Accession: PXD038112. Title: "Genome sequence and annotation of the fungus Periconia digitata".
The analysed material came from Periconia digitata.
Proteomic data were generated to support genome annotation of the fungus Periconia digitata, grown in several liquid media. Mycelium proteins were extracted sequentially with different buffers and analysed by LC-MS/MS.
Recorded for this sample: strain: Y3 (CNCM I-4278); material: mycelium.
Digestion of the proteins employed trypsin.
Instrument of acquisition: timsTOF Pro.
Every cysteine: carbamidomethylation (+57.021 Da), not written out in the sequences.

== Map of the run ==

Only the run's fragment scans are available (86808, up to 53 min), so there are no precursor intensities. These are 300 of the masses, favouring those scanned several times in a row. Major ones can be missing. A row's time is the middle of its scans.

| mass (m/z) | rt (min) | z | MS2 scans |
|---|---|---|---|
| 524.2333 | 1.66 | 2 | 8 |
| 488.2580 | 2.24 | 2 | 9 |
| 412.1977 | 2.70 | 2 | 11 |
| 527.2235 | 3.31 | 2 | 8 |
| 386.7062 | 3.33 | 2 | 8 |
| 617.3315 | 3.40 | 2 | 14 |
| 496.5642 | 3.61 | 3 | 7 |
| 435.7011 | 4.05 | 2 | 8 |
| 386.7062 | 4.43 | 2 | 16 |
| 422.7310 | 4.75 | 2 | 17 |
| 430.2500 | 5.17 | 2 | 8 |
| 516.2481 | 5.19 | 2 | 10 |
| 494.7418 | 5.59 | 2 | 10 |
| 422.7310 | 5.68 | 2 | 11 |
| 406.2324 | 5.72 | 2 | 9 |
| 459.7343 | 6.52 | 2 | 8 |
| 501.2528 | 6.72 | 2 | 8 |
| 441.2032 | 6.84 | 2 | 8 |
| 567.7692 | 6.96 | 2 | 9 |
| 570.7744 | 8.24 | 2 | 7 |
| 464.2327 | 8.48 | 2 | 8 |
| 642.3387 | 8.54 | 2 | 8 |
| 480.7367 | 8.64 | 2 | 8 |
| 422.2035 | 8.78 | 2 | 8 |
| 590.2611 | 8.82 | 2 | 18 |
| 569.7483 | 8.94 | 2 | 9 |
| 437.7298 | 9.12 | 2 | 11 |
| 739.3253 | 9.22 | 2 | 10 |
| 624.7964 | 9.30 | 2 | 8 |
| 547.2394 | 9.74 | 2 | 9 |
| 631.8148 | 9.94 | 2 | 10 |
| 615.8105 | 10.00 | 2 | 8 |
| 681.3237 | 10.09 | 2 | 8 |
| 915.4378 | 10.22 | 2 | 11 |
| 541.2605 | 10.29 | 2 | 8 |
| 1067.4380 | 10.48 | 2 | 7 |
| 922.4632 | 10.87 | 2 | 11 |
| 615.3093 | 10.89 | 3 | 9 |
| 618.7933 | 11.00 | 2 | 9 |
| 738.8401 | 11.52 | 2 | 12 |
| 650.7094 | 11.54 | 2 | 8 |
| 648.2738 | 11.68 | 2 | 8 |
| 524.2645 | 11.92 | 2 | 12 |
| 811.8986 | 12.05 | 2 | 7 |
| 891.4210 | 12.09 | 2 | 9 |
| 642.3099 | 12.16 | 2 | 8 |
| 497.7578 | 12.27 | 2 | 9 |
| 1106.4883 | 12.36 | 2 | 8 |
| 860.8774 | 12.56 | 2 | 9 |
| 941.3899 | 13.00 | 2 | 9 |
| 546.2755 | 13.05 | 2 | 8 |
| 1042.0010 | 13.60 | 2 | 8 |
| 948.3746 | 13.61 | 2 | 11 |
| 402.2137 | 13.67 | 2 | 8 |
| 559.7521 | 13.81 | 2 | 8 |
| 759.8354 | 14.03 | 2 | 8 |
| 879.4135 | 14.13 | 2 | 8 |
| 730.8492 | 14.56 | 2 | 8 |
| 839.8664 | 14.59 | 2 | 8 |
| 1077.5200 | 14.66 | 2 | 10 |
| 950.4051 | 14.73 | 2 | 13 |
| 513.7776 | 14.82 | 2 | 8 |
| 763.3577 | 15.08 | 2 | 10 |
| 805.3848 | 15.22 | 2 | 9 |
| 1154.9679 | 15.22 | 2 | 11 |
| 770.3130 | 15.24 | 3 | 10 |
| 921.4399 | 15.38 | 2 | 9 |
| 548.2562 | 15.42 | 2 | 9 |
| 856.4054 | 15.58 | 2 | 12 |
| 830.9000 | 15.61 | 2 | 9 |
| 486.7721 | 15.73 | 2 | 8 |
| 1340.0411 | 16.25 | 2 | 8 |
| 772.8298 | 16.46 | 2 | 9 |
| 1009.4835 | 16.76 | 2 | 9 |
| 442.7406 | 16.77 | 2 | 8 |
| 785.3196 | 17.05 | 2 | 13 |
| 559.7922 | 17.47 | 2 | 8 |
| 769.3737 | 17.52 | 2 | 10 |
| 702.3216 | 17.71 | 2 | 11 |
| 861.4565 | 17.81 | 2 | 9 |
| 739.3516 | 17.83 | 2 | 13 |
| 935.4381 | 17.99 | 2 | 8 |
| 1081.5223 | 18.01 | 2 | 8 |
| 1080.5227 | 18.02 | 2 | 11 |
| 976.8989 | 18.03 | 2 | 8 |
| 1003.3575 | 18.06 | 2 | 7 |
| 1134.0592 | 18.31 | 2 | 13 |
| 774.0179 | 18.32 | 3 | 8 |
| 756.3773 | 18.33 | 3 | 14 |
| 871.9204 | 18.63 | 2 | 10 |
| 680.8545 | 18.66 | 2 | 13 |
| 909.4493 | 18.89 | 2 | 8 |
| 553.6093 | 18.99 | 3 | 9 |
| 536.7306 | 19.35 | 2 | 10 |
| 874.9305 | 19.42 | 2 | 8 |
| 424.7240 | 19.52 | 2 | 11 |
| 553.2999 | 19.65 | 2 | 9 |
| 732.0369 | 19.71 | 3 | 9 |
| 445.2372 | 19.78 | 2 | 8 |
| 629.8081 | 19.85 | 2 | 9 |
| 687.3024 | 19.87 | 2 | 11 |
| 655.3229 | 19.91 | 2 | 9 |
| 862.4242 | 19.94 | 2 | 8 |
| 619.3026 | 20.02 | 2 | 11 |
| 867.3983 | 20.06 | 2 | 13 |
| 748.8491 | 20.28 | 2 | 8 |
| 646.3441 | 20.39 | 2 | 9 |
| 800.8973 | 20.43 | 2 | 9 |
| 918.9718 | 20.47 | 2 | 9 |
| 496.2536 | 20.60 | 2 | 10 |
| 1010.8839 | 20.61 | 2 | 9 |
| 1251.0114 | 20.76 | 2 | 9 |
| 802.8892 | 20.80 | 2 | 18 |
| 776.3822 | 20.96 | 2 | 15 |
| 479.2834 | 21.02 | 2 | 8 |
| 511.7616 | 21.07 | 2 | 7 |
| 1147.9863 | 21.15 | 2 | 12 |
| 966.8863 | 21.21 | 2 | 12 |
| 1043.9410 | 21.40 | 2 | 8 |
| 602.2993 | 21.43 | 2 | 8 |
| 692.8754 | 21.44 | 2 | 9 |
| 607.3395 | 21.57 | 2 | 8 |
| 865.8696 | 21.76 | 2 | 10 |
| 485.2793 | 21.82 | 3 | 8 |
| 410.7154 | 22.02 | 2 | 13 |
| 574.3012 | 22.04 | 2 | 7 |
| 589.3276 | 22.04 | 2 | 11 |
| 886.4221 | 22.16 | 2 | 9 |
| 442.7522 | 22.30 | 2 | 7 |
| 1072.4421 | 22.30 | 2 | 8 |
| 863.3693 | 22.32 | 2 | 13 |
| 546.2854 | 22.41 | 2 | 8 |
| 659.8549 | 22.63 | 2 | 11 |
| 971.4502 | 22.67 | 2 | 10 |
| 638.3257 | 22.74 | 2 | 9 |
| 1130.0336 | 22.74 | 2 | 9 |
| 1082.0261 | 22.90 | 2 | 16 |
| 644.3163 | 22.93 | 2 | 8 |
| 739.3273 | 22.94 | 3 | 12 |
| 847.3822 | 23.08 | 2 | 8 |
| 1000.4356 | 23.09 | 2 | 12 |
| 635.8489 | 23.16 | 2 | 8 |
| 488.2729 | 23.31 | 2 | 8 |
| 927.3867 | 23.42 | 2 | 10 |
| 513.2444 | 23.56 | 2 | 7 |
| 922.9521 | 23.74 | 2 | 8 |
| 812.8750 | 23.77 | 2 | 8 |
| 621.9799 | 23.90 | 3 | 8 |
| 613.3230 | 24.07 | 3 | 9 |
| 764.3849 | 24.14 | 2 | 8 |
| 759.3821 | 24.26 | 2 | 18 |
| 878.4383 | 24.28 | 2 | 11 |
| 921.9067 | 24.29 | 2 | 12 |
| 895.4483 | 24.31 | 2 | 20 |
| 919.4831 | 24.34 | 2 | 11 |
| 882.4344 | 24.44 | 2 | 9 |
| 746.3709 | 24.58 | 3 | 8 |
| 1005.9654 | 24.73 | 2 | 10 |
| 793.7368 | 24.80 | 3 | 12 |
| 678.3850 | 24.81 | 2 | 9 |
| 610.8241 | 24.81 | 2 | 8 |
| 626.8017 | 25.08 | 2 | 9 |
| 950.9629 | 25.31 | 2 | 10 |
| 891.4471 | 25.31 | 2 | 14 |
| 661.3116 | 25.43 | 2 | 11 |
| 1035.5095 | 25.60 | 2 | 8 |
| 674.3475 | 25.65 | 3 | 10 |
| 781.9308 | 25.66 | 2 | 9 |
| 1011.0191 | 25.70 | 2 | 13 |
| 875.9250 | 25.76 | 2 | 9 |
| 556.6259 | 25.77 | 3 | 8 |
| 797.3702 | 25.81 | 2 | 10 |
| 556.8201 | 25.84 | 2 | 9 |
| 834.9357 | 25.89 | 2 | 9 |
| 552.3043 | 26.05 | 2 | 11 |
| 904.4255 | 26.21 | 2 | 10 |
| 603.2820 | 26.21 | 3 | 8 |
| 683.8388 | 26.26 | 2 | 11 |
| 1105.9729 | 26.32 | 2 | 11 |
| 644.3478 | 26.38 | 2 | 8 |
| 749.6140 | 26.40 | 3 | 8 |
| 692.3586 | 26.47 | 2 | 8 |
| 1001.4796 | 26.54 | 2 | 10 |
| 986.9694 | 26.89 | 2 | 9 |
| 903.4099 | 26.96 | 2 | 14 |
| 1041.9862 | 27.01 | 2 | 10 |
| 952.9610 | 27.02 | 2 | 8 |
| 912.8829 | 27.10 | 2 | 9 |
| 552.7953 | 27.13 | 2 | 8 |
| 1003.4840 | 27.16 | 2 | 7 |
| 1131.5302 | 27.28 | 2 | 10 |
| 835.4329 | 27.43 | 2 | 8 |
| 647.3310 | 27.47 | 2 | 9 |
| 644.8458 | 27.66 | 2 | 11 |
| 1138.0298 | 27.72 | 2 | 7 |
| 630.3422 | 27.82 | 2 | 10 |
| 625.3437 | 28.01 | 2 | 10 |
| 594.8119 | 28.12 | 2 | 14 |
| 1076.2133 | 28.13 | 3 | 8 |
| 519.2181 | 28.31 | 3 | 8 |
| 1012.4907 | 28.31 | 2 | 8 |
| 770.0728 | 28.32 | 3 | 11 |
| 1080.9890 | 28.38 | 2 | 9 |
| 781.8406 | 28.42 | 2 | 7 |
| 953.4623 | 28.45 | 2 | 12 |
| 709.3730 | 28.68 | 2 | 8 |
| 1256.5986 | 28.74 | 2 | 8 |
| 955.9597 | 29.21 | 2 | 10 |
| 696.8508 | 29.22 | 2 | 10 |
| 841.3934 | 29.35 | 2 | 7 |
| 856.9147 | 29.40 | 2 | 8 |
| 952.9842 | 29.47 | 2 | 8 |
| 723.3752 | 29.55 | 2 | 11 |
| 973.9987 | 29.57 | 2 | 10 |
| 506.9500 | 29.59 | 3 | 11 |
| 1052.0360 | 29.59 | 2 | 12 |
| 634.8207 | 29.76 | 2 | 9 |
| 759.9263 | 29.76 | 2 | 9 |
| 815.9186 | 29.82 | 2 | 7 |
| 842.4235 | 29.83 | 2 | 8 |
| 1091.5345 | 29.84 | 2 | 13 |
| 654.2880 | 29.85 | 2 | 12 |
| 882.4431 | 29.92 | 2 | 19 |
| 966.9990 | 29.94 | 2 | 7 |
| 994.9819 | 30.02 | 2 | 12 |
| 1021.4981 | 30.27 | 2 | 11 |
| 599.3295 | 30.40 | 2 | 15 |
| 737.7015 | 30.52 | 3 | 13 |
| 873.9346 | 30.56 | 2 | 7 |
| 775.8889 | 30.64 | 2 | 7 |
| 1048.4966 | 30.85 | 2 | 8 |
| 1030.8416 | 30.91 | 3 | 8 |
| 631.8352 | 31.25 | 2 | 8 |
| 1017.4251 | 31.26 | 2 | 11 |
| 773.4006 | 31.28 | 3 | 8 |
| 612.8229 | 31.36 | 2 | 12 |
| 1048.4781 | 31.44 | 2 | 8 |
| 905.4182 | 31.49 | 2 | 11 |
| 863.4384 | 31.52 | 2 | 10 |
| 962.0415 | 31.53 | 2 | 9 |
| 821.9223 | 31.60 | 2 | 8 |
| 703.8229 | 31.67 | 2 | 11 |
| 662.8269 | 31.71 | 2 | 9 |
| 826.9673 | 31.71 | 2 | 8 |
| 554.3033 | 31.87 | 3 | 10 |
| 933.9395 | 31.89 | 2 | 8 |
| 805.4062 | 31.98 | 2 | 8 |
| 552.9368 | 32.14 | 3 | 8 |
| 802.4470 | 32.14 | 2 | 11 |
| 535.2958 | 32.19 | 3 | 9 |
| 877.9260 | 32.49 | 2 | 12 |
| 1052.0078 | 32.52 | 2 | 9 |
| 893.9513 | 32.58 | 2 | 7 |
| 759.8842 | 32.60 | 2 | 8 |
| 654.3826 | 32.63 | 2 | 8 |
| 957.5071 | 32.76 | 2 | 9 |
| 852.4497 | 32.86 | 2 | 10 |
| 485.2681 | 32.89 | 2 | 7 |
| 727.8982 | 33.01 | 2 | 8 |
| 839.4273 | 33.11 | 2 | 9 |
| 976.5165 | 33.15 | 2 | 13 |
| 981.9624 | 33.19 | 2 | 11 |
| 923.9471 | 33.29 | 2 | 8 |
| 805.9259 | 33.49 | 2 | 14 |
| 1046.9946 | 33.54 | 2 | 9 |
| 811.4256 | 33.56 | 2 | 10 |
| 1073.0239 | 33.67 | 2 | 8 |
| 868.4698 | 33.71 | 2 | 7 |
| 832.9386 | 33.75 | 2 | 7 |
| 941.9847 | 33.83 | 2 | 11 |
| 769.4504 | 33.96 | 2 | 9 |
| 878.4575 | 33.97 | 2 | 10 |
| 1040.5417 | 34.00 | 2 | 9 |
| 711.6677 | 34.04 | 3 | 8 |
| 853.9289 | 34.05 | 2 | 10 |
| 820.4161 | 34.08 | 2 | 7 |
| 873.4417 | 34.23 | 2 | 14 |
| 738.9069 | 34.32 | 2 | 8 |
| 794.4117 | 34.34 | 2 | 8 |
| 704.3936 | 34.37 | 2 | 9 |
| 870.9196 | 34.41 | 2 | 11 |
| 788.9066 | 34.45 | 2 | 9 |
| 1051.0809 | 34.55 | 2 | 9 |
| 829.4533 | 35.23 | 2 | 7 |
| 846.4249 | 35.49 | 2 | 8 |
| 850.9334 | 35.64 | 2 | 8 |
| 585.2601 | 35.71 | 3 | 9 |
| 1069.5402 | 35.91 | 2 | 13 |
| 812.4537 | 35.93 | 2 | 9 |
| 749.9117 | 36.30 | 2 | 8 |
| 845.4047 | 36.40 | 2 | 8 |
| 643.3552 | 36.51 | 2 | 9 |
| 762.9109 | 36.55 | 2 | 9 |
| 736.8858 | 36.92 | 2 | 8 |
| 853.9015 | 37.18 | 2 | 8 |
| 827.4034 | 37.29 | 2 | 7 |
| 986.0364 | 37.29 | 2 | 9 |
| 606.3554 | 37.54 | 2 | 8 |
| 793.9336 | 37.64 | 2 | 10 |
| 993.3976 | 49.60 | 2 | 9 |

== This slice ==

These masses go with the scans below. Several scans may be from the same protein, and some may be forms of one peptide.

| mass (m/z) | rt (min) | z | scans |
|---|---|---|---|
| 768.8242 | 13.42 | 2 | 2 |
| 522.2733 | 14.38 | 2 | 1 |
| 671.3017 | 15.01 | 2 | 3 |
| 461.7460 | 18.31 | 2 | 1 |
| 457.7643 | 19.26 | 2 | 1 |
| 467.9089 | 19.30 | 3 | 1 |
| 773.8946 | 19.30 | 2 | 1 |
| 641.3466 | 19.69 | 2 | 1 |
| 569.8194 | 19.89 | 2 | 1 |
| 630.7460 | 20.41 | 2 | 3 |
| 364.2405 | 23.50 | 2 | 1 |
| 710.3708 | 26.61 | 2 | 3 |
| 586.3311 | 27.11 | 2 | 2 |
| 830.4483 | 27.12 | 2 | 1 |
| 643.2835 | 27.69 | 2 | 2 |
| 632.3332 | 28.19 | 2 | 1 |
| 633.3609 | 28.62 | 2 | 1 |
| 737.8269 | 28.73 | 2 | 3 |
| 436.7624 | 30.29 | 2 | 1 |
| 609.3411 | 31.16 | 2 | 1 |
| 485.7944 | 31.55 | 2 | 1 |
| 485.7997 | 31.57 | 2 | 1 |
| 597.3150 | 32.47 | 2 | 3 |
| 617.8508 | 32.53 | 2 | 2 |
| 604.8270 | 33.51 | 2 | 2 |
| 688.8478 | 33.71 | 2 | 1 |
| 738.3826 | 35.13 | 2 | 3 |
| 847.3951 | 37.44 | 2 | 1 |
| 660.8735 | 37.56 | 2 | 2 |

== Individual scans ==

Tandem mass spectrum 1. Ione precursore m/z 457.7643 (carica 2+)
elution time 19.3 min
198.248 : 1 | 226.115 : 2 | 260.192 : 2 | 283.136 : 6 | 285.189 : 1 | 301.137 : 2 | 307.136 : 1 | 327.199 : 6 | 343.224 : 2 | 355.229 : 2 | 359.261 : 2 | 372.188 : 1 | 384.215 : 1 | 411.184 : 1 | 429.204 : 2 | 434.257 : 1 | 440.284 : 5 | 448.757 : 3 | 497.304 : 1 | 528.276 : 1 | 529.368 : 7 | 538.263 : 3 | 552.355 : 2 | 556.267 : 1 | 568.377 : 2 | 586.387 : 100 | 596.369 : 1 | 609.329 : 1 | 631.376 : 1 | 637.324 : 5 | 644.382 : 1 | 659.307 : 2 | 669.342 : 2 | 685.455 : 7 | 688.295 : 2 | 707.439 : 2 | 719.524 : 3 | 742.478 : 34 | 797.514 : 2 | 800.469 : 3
Peaks accounted for:
260.192,y(2)
285.189,y(6)-NH3++
327.199,internal VGAV
359.261,y(3)
448.757,precursor-H2O++
528.276,a(7)
529.368,y(5)
538.263,b(7)-H2O
556.267,b(7)
586.387,y(6)
637.324,b(8)-H2O
685.455,y(7)
742.478,y(8)
Proposed peptide: GDGVGAVVLK
Match confidence: 99%

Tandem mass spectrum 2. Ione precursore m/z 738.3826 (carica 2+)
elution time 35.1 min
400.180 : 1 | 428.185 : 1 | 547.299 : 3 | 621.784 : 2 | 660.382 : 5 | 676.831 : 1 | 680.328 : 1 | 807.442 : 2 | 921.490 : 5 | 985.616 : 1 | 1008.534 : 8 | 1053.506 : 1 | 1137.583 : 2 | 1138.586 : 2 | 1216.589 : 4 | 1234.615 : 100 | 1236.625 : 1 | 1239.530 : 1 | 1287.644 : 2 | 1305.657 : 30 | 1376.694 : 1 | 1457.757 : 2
Peaks accounted for:
547.299,y(4)
660.382,y(5)
680.328,y(12)-NH3++
807.442,y(6)
921.490,y(7)
1008.534,y(8)
1137.583,y(9)
1138.586,y(9) isotope
1216.589,y(10)-H2O
1234.615,y(10)
1287.644,y(11)-H2O
1305.657,y(11)
1376.694,y(12)
Proposed peptide: VAAPESNFLQLMR
Match confidence: 99%

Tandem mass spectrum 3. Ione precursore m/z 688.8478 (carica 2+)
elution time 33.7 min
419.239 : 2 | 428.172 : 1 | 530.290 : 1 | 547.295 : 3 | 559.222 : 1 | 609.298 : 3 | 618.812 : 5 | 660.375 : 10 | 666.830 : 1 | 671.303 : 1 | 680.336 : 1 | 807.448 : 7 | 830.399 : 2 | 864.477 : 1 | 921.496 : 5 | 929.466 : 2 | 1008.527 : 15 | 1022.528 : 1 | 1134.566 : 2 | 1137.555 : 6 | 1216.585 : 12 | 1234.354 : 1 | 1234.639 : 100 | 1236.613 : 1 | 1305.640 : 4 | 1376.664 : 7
Compared with scan 2, the neutral mass is about 99.07 Da lighter. Shared peaks include scan 2's y(4), y(5), y(6), y(7), y(8), y(10) and y(11).
Peaks accounted for:
419.239,y(3)
428.172,internal PESN
547.295,y(4)
609.298,y(10)-NH3++
660.375,y(5)
680.336,precursor-NH3++
807.448,y(6)
830.399,b(8)
921.496,y(7)
1008.527,y(8)
1137.555,y(9)
1216.585,y(10)-H2O
1234.639,y(10)
1305.640,y(11)
Proposed peptide: AAPESNFLQLMR
Match confidence: 99%

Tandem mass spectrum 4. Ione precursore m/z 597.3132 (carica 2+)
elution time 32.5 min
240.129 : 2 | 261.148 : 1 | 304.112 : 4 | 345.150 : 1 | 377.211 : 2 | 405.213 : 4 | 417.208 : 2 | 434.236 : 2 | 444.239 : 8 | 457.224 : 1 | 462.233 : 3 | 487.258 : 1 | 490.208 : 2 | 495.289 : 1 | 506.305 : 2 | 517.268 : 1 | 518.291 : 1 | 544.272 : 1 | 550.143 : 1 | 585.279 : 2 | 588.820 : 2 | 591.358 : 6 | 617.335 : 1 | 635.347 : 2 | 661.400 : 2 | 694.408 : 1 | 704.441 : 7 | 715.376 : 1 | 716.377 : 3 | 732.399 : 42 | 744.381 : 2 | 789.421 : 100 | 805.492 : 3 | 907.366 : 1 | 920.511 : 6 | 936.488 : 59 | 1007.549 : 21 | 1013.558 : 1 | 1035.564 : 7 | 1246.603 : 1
Peaks accounted for:
405.213,b(4)
434.236,a(5)
462.233,b(5)
506.305,y(4)
617.335,y(5)-H2O
635.347,y(5)
715.376,y(6)-NH3
732.399,y(6)
789.421,y(7)
936.488,y(8)
1035.564,y(9)
Proposed peptide: GTVFGPEFLAR
Match confidence: 99%

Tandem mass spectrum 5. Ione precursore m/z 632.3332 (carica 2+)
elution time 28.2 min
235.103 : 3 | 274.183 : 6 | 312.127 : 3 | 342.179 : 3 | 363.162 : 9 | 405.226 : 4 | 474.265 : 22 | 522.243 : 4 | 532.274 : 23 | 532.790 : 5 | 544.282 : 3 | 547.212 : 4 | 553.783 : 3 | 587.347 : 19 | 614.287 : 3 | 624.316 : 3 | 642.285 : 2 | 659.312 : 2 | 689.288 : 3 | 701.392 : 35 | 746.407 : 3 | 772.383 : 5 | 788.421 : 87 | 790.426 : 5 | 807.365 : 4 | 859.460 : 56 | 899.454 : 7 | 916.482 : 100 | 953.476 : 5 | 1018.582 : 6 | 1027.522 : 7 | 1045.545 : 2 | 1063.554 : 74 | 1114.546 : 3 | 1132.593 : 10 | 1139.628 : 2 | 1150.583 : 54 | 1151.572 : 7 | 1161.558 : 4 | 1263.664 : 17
Peaks accounted for:
274.183,y(2)
363.162,internal SFGA
474.265,y(4)
532.274,y(10)++
587.347,y(5)
659.312,b(7)-H2O
701.392,y(6)
788.421,y(7)
859.460,y(8)
899.454,y(9)-NH3
916.482,y(9)
1045.545,y(10)-H2O
1063.554,y(10)
1150.583,y(11)
1263.664,precursor
Proposed peptide: ISFGASNLAEVR
Match confidence: 99%

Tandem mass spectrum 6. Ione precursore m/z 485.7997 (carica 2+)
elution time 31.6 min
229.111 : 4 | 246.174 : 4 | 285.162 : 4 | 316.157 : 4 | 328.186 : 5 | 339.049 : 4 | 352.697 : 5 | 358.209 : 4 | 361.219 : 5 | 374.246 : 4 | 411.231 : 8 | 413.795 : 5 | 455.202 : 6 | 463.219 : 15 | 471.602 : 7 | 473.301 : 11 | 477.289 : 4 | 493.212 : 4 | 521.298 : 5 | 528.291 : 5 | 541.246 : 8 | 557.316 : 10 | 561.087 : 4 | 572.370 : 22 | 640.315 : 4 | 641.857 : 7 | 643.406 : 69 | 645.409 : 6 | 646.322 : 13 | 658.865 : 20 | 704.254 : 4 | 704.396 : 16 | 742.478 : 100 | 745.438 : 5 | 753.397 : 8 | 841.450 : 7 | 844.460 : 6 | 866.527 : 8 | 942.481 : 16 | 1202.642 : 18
Peaks accounted for:
246.174,y(2)
328.186,b(3)
473.301,y(5)
477.289,precursor-NH3++
572.370,y(6)
643.406,y(7)
742.478,y(8)
Proposed peptide: DIVAVIGGVK
Match confidence: 90%

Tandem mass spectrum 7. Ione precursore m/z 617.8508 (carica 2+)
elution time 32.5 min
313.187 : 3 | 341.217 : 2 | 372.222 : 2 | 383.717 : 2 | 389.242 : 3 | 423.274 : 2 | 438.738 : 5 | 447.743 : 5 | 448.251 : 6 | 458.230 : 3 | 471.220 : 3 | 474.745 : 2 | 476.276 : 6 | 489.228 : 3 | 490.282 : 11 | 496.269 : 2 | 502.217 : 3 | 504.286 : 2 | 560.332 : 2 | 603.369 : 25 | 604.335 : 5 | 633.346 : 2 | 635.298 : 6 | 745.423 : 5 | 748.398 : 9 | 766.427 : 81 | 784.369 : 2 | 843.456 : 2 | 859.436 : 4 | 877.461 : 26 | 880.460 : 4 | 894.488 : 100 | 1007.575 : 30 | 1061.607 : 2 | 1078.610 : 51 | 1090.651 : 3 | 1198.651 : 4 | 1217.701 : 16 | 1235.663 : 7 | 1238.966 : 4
Peaks accounted for:
313.187,internal ALQ
341.217,b(4)
383.717,y(6)++
389.242,y(3)
438.738,y(7)-H2O++
447.743,y(7)++
490.282,y(4)
504.286,y(8)++
603.369,y(5)
745.423,b(7)
766.427,y(6)
877.461,y(7)-NH3
894.488,y(7)
1007.575,y(8)
1061.607,y(9)-NH3
1078.610,y(9)
Proposed peptide: GVALQYLTEIK
Match confidence: 99%

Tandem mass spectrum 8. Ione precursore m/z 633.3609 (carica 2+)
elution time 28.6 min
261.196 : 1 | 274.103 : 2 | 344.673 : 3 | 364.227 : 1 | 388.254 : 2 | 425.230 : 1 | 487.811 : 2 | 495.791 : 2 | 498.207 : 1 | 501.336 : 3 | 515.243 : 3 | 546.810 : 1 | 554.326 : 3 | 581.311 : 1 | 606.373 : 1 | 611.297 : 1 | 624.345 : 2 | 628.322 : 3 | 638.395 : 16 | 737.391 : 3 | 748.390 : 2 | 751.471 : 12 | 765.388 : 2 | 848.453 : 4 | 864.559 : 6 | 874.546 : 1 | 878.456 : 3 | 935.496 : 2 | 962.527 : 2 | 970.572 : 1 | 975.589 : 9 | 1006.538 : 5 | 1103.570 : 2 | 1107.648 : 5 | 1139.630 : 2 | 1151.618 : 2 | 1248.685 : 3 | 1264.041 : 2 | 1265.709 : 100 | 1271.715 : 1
Peaks accounted for:
274.103,b(3)
388.254,y(4)
498.207,b(5)-NH3
501.336,y(5)
515.243,b(5)
554.326,y(10)++
611.297,b(6)-NH3
624.345,precursor-H2O++
628.322,b(6)
638.395,y(6)
737.391,a(7)
751.471,y(7)
765.388,b(7)
864.559,y(8)
878.456,b(8)
935.496,b(9)
975.589,y(9)-NH3
1006.538,b(10)
1107.648,y(10)
1265.709,precursor
Proposed peptide: SADQLLHLGALK
Match confidence: 99%

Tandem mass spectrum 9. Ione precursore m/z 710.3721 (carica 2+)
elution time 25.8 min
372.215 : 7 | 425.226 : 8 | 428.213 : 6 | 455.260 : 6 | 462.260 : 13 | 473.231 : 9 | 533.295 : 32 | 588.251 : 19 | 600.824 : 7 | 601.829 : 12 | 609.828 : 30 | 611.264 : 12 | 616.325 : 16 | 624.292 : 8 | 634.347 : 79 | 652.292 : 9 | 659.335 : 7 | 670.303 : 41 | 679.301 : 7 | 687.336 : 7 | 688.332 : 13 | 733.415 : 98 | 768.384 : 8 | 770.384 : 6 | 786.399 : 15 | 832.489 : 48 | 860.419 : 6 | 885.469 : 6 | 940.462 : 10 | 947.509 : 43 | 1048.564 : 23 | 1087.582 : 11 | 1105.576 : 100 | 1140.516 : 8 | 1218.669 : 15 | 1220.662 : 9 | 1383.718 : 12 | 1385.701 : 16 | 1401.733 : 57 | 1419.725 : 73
Peaks accounted for:
462.260,y(4)
473.231,b(5)
533.295,y(5)
588.251,b(6)
600.824,y(12)-H2O++
609.828,y(12)++
616.325,y(6)-H2O
634.347,y(6)
659.335,a(7)
670.303,b(7)-NH3
687.336,b(7)
733.415,y(7)
768.384,b(8)-H2O
786.399,b(8)
832.489,y(8)
940.462,b(10)-H2O
947.509,y(9)
1048.564,y(10)
1087.582,y(11)-H2O
1105.576,y(11)
1218.669,y(12)
1419.725,precursor
Proposed peptide: SNLGTDVVTASSLR
Match confidence: 99%

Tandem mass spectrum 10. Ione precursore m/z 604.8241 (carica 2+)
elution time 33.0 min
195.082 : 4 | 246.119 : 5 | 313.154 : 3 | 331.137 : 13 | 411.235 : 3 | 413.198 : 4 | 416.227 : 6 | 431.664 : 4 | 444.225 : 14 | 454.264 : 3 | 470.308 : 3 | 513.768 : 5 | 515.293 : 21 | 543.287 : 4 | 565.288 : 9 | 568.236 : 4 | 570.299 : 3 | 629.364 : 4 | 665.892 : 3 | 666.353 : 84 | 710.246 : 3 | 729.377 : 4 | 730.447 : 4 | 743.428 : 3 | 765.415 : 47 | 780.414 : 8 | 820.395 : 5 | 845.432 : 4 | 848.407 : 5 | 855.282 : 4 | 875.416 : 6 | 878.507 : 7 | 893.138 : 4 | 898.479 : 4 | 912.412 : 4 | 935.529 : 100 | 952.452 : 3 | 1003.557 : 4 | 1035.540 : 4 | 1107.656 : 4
Peaks accounted for:
246.119,a(2)
331.137,b(3)
411.235,y(4)
416.227,a(4)
444.225,b(4)
454.264,internal PSAVV
515.293,a(5)
543.287,b(5)
666.353,y(7)
765.415,y(8)
780.414,b(8)-H2O
878.507,y(9)
935.529,y(10)
Proposed peptide: SWGIVPSAVVGH
Match confidence: 90%

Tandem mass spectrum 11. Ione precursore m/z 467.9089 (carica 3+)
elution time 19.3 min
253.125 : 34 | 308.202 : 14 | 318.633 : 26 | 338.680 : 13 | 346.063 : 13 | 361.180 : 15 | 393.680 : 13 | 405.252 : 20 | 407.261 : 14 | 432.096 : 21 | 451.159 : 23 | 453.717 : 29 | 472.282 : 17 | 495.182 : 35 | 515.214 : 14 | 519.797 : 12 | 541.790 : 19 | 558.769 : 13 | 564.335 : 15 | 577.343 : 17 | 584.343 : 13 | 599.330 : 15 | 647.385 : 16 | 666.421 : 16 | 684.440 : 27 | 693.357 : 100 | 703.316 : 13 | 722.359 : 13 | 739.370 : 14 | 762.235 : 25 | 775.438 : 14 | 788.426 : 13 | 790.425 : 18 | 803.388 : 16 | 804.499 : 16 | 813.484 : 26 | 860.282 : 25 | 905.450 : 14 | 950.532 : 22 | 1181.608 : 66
Peaks accounted for:
472.282,y(4)
666.421,y(6)-H2O
684.440,y(6)
813.484,y(7)
950.532,y(8)
1181.608,y(11)
Proposed peptide: GYGSSHEVLSLPR
Match confidence: 55%

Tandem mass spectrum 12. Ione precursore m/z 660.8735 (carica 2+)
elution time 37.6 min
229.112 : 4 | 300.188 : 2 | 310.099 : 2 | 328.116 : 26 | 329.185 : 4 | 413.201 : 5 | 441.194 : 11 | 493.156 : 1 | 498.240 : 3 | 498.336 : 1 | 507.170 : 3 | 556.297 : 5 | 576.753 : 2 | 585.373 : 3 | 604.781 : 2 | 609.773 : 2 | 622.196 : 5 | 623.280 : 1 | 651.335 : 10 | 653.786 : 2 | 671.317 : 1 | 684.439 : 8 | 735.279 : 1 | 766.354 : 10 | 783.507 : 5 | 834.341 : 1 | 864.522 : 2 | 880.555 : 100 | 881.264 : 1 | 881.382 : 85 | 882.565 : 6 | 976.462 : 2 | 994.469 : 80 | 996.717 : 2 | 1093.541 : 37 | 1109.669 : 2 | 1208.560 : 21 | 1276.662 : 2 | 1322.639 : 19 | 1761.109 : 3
Peaks accounted for:
310.099,b(3)-H2O
328.116,b(3)
413.201,a(4)
441.194,b(4)
498.336,y(4)
585.373,y(5)
684.439,y(6)
783.507,y(7)
880.555,y(8)
Proposed peptide: DPDIPVVSPLLR
Match confidence: 99%

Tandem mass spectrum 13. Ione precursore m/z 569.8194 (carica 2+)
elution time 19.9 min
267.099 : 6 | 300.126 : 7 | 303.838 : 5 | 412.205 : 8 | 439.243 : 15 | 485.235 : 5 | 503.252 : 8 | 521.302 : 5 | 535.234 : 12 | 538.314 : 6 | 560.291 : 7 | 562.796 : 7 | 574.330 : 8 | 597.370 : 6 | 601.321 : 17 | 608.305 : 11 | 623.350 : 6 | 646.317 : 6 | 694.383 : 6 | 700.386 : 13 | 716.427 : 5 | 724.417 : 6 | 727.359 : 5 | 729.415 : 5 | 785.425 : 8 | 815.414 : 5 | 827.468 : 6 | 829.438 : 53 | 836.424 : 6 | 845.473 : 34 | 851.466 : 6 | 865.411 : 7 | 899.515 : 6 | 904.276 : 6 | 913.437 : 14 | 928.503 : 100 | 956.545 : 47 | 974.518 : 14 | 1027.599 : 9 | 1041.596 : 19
Peaks accounted for:
439.243,b(4)
485.235,y(5)-NH3
521.302,y(10)++
538.314,b(5)
601.321,y(6)
700.386,y(7)
724.417,b(7)
829.438,y(8)
928.503,y(9)
974.518,b(10)-H2O
1041.596,y(10)
Proposed peptide: PLVEVVSGNPK
Match confidence: 99%

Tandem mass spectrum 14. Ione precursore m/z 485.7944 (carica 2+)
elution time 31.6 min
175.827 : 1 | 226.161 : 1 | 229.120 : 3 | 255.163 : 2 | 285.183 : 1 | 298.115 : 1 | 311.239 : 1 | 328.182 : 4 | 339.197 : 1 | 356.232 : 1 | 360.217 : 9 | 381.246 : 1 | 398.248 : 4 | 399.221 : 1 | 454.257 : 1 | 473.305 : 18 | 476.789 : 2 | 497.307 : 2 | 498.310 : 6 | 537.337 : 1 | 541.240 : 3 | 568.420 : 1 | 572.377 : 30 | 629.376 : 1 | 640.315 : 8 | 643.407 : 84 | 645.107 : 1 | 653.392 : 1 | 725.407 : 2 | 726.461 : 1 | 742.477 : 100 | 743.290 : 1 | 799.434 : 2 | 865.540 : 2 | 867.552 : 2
The same precursor as scan 6 and at about the same time. Recurring here: scan 6's b(3), y(5), y(6), y(7) and y(8).
Peaks accounted for:
229.120,b(2)
328.182,b(3)
360.217,y(4)
399.221,b(4)
473.305,y(5)
476.789,precursor-H2O++
572.377,y(6)
643.407,y(7)
725.407,b(8)
742.477,y(8)
Proposed peptide: DIVAVIGGVK
Match confidence: 99%

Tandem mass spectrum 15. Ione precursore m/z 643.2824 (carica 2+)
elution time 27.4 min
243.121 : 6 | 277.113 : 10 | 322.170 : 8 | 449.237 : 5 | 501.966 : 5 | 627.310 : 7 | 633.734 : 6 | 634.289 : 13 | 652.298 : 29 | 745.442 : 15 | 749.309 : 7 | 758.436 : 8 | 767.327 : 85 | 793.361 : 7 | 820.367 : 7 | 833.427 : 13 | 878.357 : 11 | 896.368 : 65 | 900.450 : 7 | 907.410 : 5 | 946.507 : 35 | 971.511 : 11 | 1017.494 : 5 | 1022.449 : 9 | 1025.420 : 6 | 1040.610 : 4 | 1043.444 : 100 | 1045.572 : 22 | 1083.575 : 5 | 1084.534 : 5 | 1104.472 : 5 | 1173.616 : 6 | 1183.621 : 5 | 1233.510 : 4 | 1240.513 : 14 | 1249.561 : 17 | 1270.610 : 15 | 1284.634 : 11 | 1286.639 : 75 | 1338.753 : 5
Peaks accounted for:
634.289,precursor-H2O++
652.298,y(5)
749.309,y(6)-H2O
767.327,y(6)
878.357,y(7)-H2O
896.368,y(7)
1025.420,y(8)-H2O
1043.444,y(8)
Proposed peptide: ELFEDSDQFR
Match confidence: 90%

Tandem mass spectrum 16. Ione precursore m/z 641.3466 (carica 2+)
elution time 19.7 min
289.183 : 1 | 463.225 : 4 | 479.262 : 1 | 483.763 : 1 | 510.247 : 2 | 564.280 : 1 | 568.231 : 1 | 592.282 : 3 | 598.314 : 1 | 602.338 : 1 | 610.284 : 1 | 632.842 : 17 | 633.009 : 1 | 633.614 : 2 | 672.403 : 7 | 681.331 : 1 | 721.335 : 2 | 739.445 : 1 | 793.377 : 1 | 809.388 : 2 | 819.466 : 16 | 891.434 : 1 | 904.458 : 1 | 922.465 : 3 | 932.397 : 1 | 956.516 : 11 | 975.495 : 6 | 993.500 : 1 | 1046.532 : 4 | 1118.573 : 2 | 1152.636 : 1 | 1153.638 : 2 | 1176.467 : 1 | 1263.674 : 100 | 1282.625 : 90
Peaks accounted for:
289.183,y(3)
463.225,b(4)
592.282,b(5)-H2O
610.284,b(5)
632.842,precursor-NH3++
672.403,y(8)
681.331,b(6)
809.388,b(8)
819.466,y(9)
904.458,b(9)-H2O
922.465,b(9)
956.516,y(10)
975.495,b(10)-H2O
993.500,b(10)
1046.532,b(11)-H2O
1152.636,y(12)
Proposed peptide: EPVHFAGALAAAK
Match confidence: 99%

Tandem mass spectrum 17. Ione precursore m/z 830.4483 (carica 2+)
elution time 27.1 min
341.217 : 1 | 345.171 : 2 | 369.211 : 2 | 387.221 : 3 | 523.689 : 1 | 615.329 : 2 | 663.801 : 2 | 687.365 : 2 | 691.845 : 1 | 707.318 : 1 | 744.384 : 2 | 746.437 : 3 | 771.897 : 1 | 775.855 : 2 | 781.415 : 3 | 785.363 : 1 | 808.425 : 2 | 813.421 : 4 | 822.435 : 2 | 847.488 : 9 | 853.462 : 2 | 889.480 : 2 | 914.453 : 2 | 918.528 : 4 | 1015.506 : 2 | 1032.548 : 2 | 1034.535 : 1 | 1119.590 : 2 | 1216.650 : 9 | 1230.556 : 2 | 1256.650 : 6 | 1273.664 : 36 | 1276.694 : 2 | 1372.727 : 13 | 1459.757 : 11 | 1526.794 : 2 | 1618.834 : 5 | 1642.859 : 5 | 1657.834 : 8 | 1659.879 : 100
Peaks accounted for:
369.211,b(4)-H2O
387.221,b(4)
746.437,y(8)
771.897,y(17)-H2O++
813.421,b(9)
847.488,y(9)
914.453,b(10)
918.528,y(10)
1032.548,y(11)
1119.590,y(12)
1216.650,y(13)
1256.650,y(14)-NH3
1273.664,y(14)
1372.727,y(15)
1459.757,y(16)
1659.879,precursor
Proposed peptide: VTSVGPSNATGSIASALK
Match confidence: 99%

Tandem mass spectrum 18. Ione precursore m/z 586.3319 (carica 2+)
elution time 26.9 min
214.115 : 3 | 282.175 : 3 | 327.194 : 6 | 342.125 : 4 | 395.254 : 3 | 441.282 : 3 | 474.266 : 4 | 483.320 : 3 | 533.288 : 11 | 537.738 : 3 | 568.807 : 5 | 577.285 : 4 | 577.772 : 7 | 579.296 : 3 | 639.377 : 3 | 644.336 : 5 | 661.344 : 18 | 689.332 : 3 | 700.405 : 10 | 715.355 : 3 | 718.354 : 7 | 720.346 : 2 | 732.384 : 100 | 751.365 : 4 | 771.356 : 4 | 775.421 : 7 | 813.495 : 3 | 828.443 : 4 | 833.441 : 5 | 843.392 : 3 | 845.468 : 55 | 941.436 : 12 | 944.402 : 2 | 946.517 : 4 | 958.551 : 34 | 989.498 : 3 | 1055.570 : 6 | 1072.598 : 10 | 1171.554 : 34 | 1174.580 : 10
Peaks accounted for:
214.115,b(2)
533.288,y(5)
639.377,b(6)
661.344,y(6)
715.355,y(7)-NH3
732.384,y(7)
828.443,y(8)-NH3
845.468,y(8)
958.551,y(9)
1055.570,y(10)-NH3
1072.598,y(10)
Proposed peptide: VNLLAQGLESK
Match confidence: 99%

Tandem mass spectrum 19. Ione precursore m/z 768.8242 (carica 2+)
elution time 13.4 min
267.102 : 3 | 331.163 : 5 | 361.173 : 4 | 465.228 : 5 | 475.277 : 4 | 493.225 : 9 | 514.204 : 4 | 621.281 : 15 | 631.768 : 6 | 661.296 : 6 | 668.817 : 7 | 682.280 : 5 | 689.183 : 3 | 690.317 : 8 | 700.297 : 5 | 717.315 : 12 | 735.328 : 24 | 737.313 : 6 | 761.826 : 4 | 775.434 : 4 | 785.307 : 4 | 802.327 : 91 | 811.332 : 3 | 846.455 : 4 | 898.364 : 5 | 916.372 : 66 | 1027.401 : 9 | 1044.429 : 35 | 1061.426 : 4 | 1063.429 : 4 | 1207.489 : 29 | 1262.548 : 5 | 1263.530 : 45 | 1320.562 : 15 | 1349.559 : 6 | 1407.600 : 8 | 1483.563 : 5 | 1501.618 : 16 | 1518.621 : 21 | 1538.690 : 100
Peaks accounted for:
465.228,a(4)
493.225,b(4)
514.204,y(9)-NH3++
621.281,b(5)
717.315,b(6)-H2O
735.328,b(6)
785.307,y(7)-NH3
802.327,y(7)
898.364,y(8)-H2O
916.372,y(8)
1027.401,y(9)-NH3
1044.429,y(9)
1207.489,y(10)
1320.562,y(11)
1407.600,y(12)
Proposed peptide: ESLYQNPNDDGER
Match confidence: 99%

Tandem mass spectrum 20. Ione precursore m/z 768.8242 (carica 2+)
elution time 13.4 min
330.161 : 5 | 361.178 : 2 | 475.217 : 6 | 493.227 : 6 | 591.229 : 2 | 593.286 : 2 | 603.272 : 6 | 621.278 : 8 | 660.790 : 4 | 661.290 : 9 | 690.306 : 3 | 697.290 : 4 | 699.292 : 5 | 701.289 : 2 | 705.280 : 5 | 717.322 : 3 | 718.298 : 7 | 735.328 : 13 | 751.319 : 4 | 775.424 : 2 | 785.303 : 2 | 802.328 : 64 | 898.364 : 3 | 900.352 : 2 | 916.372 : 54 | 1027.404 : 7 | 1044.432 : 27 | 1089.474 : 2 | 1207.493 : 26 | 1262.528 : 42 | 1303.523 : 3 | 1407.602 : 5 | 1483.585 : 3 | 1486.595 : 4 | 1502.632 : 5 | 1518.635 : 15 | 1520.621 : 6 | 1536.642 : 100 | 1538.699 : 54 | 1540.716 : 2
The same precursor as scan 19 and at about the same time. Shared peaks include that scan's b(4), b(5), b(6), y(7), y(8), y(9), y(10) and y(12).
Peaks accounted for:
330.161,b(3)
361.178,y(3)
475.217,b(4)-H2O
493.227,b(4)
591.229,y(5)
593.286,a(5)
603.272,b(5)-H2O
621.278,b(5)
660.790,y(11)++
705.280,y(6)
717.322,b(6)-H2O
718.298,b(6)-NH3
735.328,b(6)
785.303,y(7)-NH3
802.328,y(7)
898.364,y(8)-H2O
916.372,y(8)
1027.404,y(9)-NH3
1044.432,y(9)
1207.493,y(10)
1407.602,y(12)
1536.642,precursor
Proposed peptide: ESLYQNPNDDGER
Match confidence: 99%

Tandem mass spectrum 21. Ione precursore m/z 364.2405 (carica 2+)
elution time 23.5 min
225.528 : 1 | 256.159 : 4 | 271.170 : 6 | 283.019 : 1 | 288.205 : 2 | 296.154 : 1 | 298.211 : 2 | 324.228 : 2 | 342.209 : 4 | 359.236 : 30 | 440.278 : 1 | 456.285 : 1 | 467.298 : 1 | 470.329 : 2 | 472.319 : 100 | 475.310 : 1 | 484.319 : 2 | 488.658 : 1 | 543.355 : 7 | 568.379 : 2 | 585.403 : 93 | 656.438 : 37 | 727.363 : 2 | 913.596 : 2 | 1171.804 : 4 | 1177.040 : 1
Peaks accounted for:
271.170,y(2)-NH3
298.211,internal ALL
342.209,y(3)-NH3
359.236,y(3)
440.278,b(5)
472.319,y(4)
568.379,y(5)-NH3
585.403,y(5)
656.438,y(6)
Proposed peptide: AALLALR
Match confidence: 98%

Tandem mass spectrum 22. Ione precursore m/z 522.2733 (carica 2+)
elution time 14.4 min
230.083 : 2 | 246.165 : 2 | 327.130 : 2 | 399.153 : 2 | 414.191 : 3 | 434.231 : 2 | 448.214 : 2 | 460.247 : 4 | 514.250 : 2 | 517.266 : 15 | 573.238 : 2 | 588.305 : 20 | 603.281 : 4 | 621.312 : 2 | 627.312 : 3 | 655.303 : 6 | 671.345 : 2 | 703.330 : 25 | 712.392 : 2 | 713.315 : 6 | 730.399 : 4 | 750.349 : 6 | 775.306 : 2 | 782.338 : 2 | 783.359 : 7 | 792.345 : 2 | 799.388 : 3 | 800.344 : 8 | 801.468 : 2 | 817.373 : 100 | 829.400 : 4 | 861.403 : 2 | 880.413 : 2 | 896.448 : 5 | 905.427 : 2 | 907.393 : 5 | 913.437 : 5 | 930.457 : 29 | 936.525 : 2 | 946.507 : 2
Peaks accounted for:
460.247,y(4)
517.266,y(5)
588.305,y(6)
703.330,y(7)
800.344,y(8)-NH3
817.373,y(8)
913.437,y(9)-NH3
930.457,y(9)
Proposed peptide: ILNDAGVDAR
Match confidence: 99%

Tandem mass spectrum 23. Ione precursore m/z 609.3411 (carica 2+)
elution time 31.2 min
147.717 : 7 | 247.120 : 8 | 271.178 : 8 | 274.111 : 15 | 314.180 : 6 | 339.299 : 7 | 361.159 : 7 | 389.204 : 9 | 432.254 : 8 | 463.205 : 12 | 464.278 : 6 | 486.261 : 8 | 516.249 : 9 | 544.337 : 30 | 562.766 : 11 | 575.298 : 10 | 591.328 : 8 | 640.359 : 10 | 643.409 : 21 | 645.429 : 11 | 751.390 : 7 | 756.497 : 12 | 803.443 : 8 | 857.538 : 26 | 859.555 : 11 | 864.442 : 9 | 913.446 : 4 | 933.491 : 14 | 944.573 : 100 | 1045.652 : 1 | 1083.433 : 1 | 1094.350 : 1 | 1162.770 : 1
Peaks accounted for:
464.278,y(9)-NH3++
544.337,y(5)
643.409,y(6)
756.497,y(7)
857.538,y(8)
944.573,y(9)
Proposed peptide: SWSTLVIGVQK
Match confidence: 99%

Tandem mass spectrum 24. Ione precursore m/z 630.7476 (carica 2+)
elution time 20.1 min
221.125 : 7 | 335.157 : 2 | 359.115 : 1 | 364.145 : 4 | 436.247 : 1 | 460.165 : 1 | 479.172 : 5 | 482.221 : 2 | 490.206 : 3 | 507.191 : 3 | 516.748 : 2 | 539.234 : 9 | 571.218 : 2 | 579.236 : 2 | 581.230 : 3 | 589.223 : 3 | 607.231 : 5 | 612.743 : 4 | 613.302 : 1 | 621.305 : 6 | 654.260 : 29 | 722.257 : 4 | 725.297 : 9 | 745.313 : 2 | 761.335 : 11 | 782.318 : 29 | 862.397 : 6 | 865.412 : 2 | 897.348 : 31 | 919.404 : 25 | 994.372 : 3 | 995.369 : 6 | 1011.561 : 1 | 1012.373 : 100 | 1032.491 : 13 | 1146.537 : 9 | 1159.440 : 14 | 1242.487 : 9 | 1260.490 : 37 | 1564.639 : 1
Peaks accounted for:
221.125,a(2)
359.115,internal DDGA
364.145,b(3)
479.172,b(4)
539.234,y(4)
571.218,y(10)-H2O++
579.236,a(6)
589.223,b(6)-H2O
607.231,b(6)
654.260,y(5)
722.257,b(7)
725.297,y(6)
782.318,y(7)
897.348,y(8)
994.372,y(9)-H2O
1012.373,y(9)
1159.440,y(10)
1260.490,precursor
Proposed peptide: TFDDGADGFCR
Match confidence: 99%

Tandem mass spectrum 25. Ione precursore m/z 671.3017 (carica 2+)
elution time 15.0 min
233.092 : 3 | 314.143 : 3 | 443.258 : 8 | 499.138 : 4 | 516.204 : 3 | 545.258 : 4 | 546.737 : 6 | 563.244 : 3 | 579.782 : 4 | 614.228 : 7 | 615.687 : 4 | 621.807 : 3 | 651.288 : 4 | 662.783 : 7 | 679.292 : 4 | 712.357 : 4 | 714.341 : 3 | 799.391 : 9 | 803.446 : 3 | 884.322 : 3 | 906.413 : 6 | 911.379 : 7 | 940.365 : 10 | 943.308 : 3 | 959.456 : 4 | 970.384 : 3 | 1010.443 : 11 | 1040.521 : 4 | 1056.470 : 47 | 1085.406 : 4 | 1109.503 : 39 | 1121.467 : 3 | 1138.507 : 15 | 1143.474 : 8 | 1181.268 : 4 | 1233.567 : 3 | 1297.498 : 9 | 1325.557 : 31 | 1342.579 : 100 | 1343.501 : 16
Peaks accounted for:
516.204,b(4)
662.783,precursor-NH3++
940.365,b(8)
1040.521,y(10)
1138.507,y(11)-NH3
Proposed peptide: WDVDAHTDPTGK
Match confidence: 90%

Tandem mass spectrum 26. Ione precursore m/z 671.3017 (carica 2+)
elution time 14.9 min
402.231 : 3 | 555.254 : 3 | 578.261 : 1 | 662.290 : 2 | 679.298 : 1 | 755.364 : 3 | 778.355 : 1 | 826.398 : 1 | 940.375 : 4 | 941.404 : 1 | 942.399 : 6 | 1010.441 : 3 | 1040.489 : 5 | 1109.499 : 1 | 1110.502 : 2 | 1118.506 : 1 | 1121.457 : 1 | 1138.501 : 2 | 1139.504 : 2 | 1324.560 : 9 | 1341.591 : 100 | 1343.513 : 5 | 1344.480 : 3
Peaks accounted for:
402.231,y(4)
578.261,y(11)++
662.290,precursor-H2O++
755.364,y(7)
826.398,y(8)
940.375,b(8)
1040.489,y(10)
1138.501,y(11)-NH3
1139.504,y(11)-NH3 isotope
1341.591,precursor
Proposed peptide: WDVDAHTDPTGK
Match confidence: 90%

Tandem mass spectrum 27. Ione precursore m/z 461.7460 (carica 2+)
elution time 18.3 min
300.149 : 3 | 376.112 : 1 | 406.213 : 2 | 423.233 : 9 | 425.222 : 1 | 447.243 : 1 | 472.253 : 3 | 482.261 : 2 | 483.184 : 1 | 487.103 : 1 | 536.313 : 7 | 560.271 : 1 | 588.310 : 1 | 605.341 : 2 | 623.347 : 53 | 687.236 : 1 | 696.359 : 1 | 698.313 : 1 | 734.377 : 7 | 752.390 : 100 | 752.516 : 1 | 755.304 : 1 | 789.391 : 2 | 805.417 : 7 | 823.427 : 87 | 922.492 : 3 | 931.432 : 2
Peaks accounted for:
423.233,y(3)
482.261,b(5)-H2O
536.313,y(4)
605.341,y(5)-H2O
623.347,y(5)
734.377,y(6)-H2O
752.390,y(6)
805.417,y(7)-H2O
823.427,y(7)
922.492,precursor
Proposed peptide: VAESITFR
Match confidence: 99%

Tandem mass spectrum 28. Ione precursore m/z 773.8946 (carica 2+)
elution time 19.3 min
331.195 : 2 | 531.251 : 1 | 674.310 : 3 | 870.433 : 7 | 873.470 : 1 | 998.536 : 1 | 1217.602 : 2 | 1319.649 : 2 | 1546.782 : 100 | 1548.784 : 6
Peaks accounted for:
331.195,y(3)
531.251,b(5)-H2O
674.310,y(6)
870.433,y(8)
873.470,b(8)
998.536,y(9)
1319.649,y(12)
1546.782,precursor
Proposed peptide: NLASYKPVPMDPSK
Match confidence: 90%

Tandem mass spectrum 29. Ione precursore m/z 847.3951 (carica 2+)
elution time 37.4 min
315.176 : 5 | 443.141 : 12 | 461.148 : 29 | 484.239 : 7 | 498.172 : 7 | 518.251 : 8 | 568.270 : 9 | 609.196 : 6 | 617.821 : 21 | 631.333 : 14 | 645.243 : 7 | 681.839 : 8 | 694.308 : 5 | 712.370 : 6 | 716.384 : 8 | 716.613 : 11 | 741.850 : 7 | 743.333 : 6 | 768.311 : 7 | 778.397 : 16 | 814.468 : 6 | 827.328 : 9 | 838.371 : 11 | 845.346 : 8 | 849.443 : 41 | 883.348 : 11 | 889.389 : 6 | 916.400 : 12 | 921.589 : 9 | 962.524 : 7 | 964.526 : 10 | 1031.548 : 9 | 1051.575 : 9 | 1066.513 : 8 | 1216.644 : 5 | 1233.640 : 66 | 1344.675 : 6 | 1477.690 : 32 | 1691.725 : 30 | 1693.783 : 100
Peaks accounted for:
443.141,b(4)-H2O
461.148,b(4)
518.251,y(4)
631.333,y(5)
645.243,b(6)
681.839,y(12)++
778.397,y(6)
827.328,b(8)-H2O
845.346,b(8)
849.443,y(7)
916.400,b(9)
962.524,y(8)
1031.548,y(9)-H2O
1216.644,y(11)-NH3
1233.640,y(11)
1344.675,y(12)-H2O
1477.690,y(13)
1693.783,precursor
Proposed peptide: SEDEPSSLAFLLDDR
Match confidence: 99%

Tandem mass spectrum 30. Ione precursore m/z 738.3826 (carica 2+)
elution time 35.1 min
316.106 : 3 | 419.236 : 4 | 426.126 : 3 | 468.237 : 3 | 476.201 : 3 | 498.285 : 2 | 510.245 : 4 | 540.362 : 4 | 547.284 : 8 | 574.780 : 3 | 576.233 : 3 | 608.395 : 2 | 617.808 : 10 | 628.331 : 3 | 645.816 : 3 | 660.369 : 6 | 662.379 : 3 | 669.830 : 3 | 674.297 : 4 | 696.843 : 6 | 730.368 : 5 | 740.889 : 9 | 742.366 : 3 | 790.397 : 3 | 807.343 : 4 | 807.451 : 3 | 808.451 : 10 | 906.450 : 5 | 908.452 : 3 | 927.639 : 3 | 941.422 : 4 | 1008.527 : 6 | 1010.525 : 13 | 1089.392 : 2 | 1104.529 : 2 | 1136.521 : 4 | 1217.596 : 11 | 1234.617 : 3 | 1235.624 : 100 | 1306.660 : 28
The same precursor as scan 2 and at about the same time. Shared peaks include that scan's y(5), y(6), y(8) and y(10).
Peaks accounted for:
419.236,y(3)
468.237,b(5)
617.808,y(10)++
660.369,y(5)
807.451,y(6)
1008.527,y(8)
1217.596,y(10)-NH3
1234.617,y(10)
Proposed peptide: VAAPESNFLQLMR
Match confidence: 90%

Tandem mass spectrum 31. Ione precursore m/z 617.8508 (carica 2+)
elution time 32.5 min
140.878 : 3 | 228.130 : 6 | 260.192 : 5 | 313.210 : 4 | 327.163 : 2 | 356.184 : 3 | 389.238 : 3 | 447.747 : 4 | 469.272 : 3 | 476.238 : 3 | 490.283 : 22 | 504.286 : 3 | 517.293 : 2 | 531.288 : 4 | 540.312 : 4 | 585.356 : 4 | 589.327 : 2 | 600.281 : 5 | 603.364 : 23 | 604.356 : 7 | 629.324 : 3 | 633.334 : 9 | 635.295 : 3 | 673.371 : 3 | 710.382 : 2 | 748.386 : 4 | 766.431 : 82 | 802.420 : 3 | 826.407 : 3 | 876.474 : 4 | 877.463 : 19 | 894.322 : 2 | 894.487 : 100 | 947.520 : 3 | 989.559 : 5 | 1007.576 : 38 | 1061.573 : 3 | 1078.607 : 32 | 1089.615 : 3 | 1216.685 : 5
Same precursor as scan 7 and at about the same time. The peaks in common include scan 7's y(4), y(5), y(6), y(7), y(7)++, y(8), y(8)++ and y(9).
Peaks accounted for:
228.130,b(3)
260.192,y(2)
389.238,y(3)
447.747,y(7)++
469.272,b(5)
490.283,y(4)
504.286,y(8)++
531.288,y(9)-NH3++
585.356,y(5)-H2O
603.364,y(5)
766.431,y(6)
876.474,y(7)-H2O
877.463,y(7)-NH3
894.487,y(7)
989.559,y(8)-H2O
1007.576,y(8)
1061.573,y(9)-NH3
1078.607,y(9)
Proposed peptide: GVALQYLTEIK
Match confidence: 99%

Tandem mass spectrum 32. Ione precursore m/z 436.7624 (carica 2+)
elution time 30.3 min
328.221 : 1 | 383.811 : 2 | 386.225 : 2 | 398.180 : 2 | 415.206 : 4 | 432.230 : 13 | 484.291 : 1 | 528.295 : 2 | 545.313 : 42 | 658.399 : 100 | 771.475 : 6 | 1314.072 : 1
Peaks accounted for:
328.221,b(3)
415.206,y(3)-NH3
432.230,y(3)
528.295,y(4)-NH3
545.313,y(4)
658.399,y(5)
771.475,y(6)
Proposed peptide: TLIIWAR
Match confidence: 90%

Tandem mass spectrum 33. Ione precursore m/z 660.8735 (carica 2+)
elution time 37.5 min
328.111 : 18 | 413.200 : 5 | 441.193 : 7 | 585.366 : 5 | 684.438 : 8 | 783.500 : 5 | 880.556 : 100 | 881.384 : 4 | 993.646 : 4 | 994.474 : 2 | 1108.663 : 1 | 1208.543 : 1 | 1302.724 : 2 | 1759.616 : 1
The same precursor as scan 12 and at about the same time. Shared peaks include that scan's b(3), b(4), y(5), y(6), y(7) and y(8).
Peaks accounted for:
328.111,b(3)
413.200,a(4)
441.193,b(4)
585.366,y(5)
684.438,y(6)
783.500,y(7)
880.556,y(8)
993.646,y(9)
1108.663,y(10)
Proposed peptide: DPDIPVVSPLLR
Match confidence: 99%

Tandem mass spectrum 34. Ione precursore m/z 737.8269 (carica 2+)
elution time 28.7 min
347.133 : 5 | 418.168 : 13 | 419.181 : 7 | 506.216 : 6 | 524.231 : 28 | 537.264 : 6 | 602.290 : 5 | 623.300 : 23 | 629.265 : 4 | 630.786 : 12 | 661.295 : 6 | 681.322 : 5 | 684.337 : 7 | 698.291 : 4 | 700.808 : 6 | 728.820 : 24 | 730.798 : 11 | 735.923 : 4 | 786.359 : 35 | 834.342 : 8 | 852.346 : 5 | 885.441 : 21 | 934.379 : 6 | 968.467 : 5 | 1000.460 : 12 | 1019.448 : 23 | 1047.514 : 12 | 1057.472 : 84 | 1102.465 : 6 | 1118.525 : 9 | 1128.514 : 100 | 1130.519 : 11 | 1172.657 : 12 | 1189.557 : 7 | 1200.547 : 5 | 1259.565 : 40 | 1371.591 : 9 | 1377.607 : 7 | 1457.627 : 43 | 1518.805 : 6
Peaks accounted for:
347.133,b(3)
418.168,b(4)
506.216,y(4)-H2O
524.231,y(4)
623.300,y(5)
728.820,precursor-H2O++
786.359,y(6)
834.342,b(8)-H2O
852.346,b(8)
885.441,y(7)
934.379,b(9)-NH3
1000.460,y(8)
1057.472,y(9)
1128.514,y(10)
1259.565,y(11)
Proposed peptide: NTMAGDVYVFDDK
Match confidence: 99%

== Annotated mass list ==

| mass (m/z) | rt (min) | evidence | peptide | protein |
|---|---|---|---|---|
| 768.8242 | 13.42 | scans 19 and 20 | ESLYQNPNDDGER | Polyketide synthase (A0A9W4USX0) |
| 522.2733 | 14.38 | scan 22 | ILNDAGVDAR | Polyketide synthase (A0A9W4USX0) |
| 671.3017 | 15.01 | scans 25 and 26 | WDVDAHTDPTGK | Polyketide synthase (A0A9W4USX0) |
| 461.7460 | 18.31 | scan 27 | VAESITFR | Polyketide synthase (A0A9W4USX0) |
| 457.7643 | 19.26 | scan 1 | GDGVGAVVLK | Polyketide synthase (A0A9W4USX0) |
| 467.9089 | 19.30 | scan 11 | GYGSSHEVLSLPR (uncertain) | Polyketide synthase (A0A9W4USX0), if the peptide is right |
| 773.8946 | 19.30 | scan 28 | NLASYKPVPMDPSK | Polyketide synthase (A0A9W4USX0) |
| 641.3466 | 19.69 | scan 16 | EPVHFAGALAAAK | Polyketide synthase (A0A9W4USX0) |
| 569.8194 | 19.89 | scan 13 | PLVEVVSGNPK | Polyketide synthase (A0A9W4USX0) |
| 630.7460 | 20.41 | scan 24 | TFDDGADGFCR | Polyketide synthase (A0A9W4USX0) |
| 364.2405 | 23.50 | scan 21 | AALLALR | Polyketide synthase (A0A9W4USX0) |
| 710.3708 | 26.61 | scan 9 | SNLGTDVVTASSLR | Polyketide synthase (A0A9W4USX0) |
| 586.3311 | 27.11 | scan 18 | VNLLAQGLESK | Polyketide synthase (A0A9W4USX0) |
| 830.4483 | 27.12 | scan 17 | VTSVGPSNATGSIASALK | Polyketide synthase (A0A9W4USX0) |
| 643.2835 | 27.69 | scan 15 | ELFEDSDQFR | Polyketide synthase (A0A9W4USX0) |
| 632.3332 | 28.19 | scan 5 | ISFGASNLAEVR | Polyketide synthase (A0A9W4USX0) |
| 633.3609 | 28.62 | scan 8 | SADQLLHLGALK | Polyketide synthase (A0A9W4USX0) |
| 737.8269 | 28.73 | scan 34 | NTMAGDVYVFDDK | Polyketide synthase (A0A9W4USX0) |
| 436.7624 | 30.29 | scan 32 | TLIIWAR | Polyketide synthase (A0A9W4USX0) |
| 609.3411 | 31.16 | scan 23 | SWSTLVIGVQK | Polyketide synthase (A0A9W4USX0) |
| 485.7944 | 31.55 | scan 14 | DIVAVIGGVK | Polyketide synthase (A0A9W4USX0) |
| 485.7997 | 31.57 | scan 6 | DIVAVIGGVK | Polyketide synthase (A0A9W4USX0) |
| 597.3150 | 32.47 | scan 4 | GTVFGPEFLAR | Polyketide synthase (A0A9W4USX0) |
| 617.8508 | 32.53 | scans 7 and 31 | GVALQYLTEIK | Polyketide synthase (A0A9W4USX0) |
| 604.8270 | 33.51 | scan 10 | SWGIVPSAVVGH | Polyketide synthase (A0A9W4USX0) |
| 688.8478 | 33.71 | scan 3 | AAPESNFLQLMR | Polyketide synthase (A0A9W4USX0) |
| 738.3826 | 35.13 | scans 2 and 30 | VAAPESNFLQLMR | Polyketide synthase (A0A9W4USX0) |
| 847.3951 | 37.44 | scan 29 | SEDEPSSLAFLLDDR | Polyketide synthase (A0A9W4USX0) |
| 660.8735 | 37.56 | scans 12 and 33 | DPDIPVVSPLLR | Polyketide synthase (A0A9W4USX0) |

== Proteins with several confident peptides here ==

- Scans 1, 2, 3, 4, 5, 6, 7, 8, 9, 10, 12, 13, 14, 15, 16, 17, 18, 19, 20, 21, 22, 23, 24, 25, 26, 27, 28, 29, 30, 31, 32, 33 and 34: 27 peptides of Polyketide synthase (PDIGIT_LOCUS13722, A0A9W4USX0). These scans cover residues 172-182, 275-298, 332-349, 415-426, 600-620, 665-674, 709-720, 871-882, 920-929, 983-994, 1112-1131, 1137-1147, 1151-1163, 1189-1202, 1440-1450, 1567-1589, 1717-1723, 1951-1961, 2049-2062, 2066-2085 and 2089-2103 of its 2152 residues. Scan 11 may belong here too.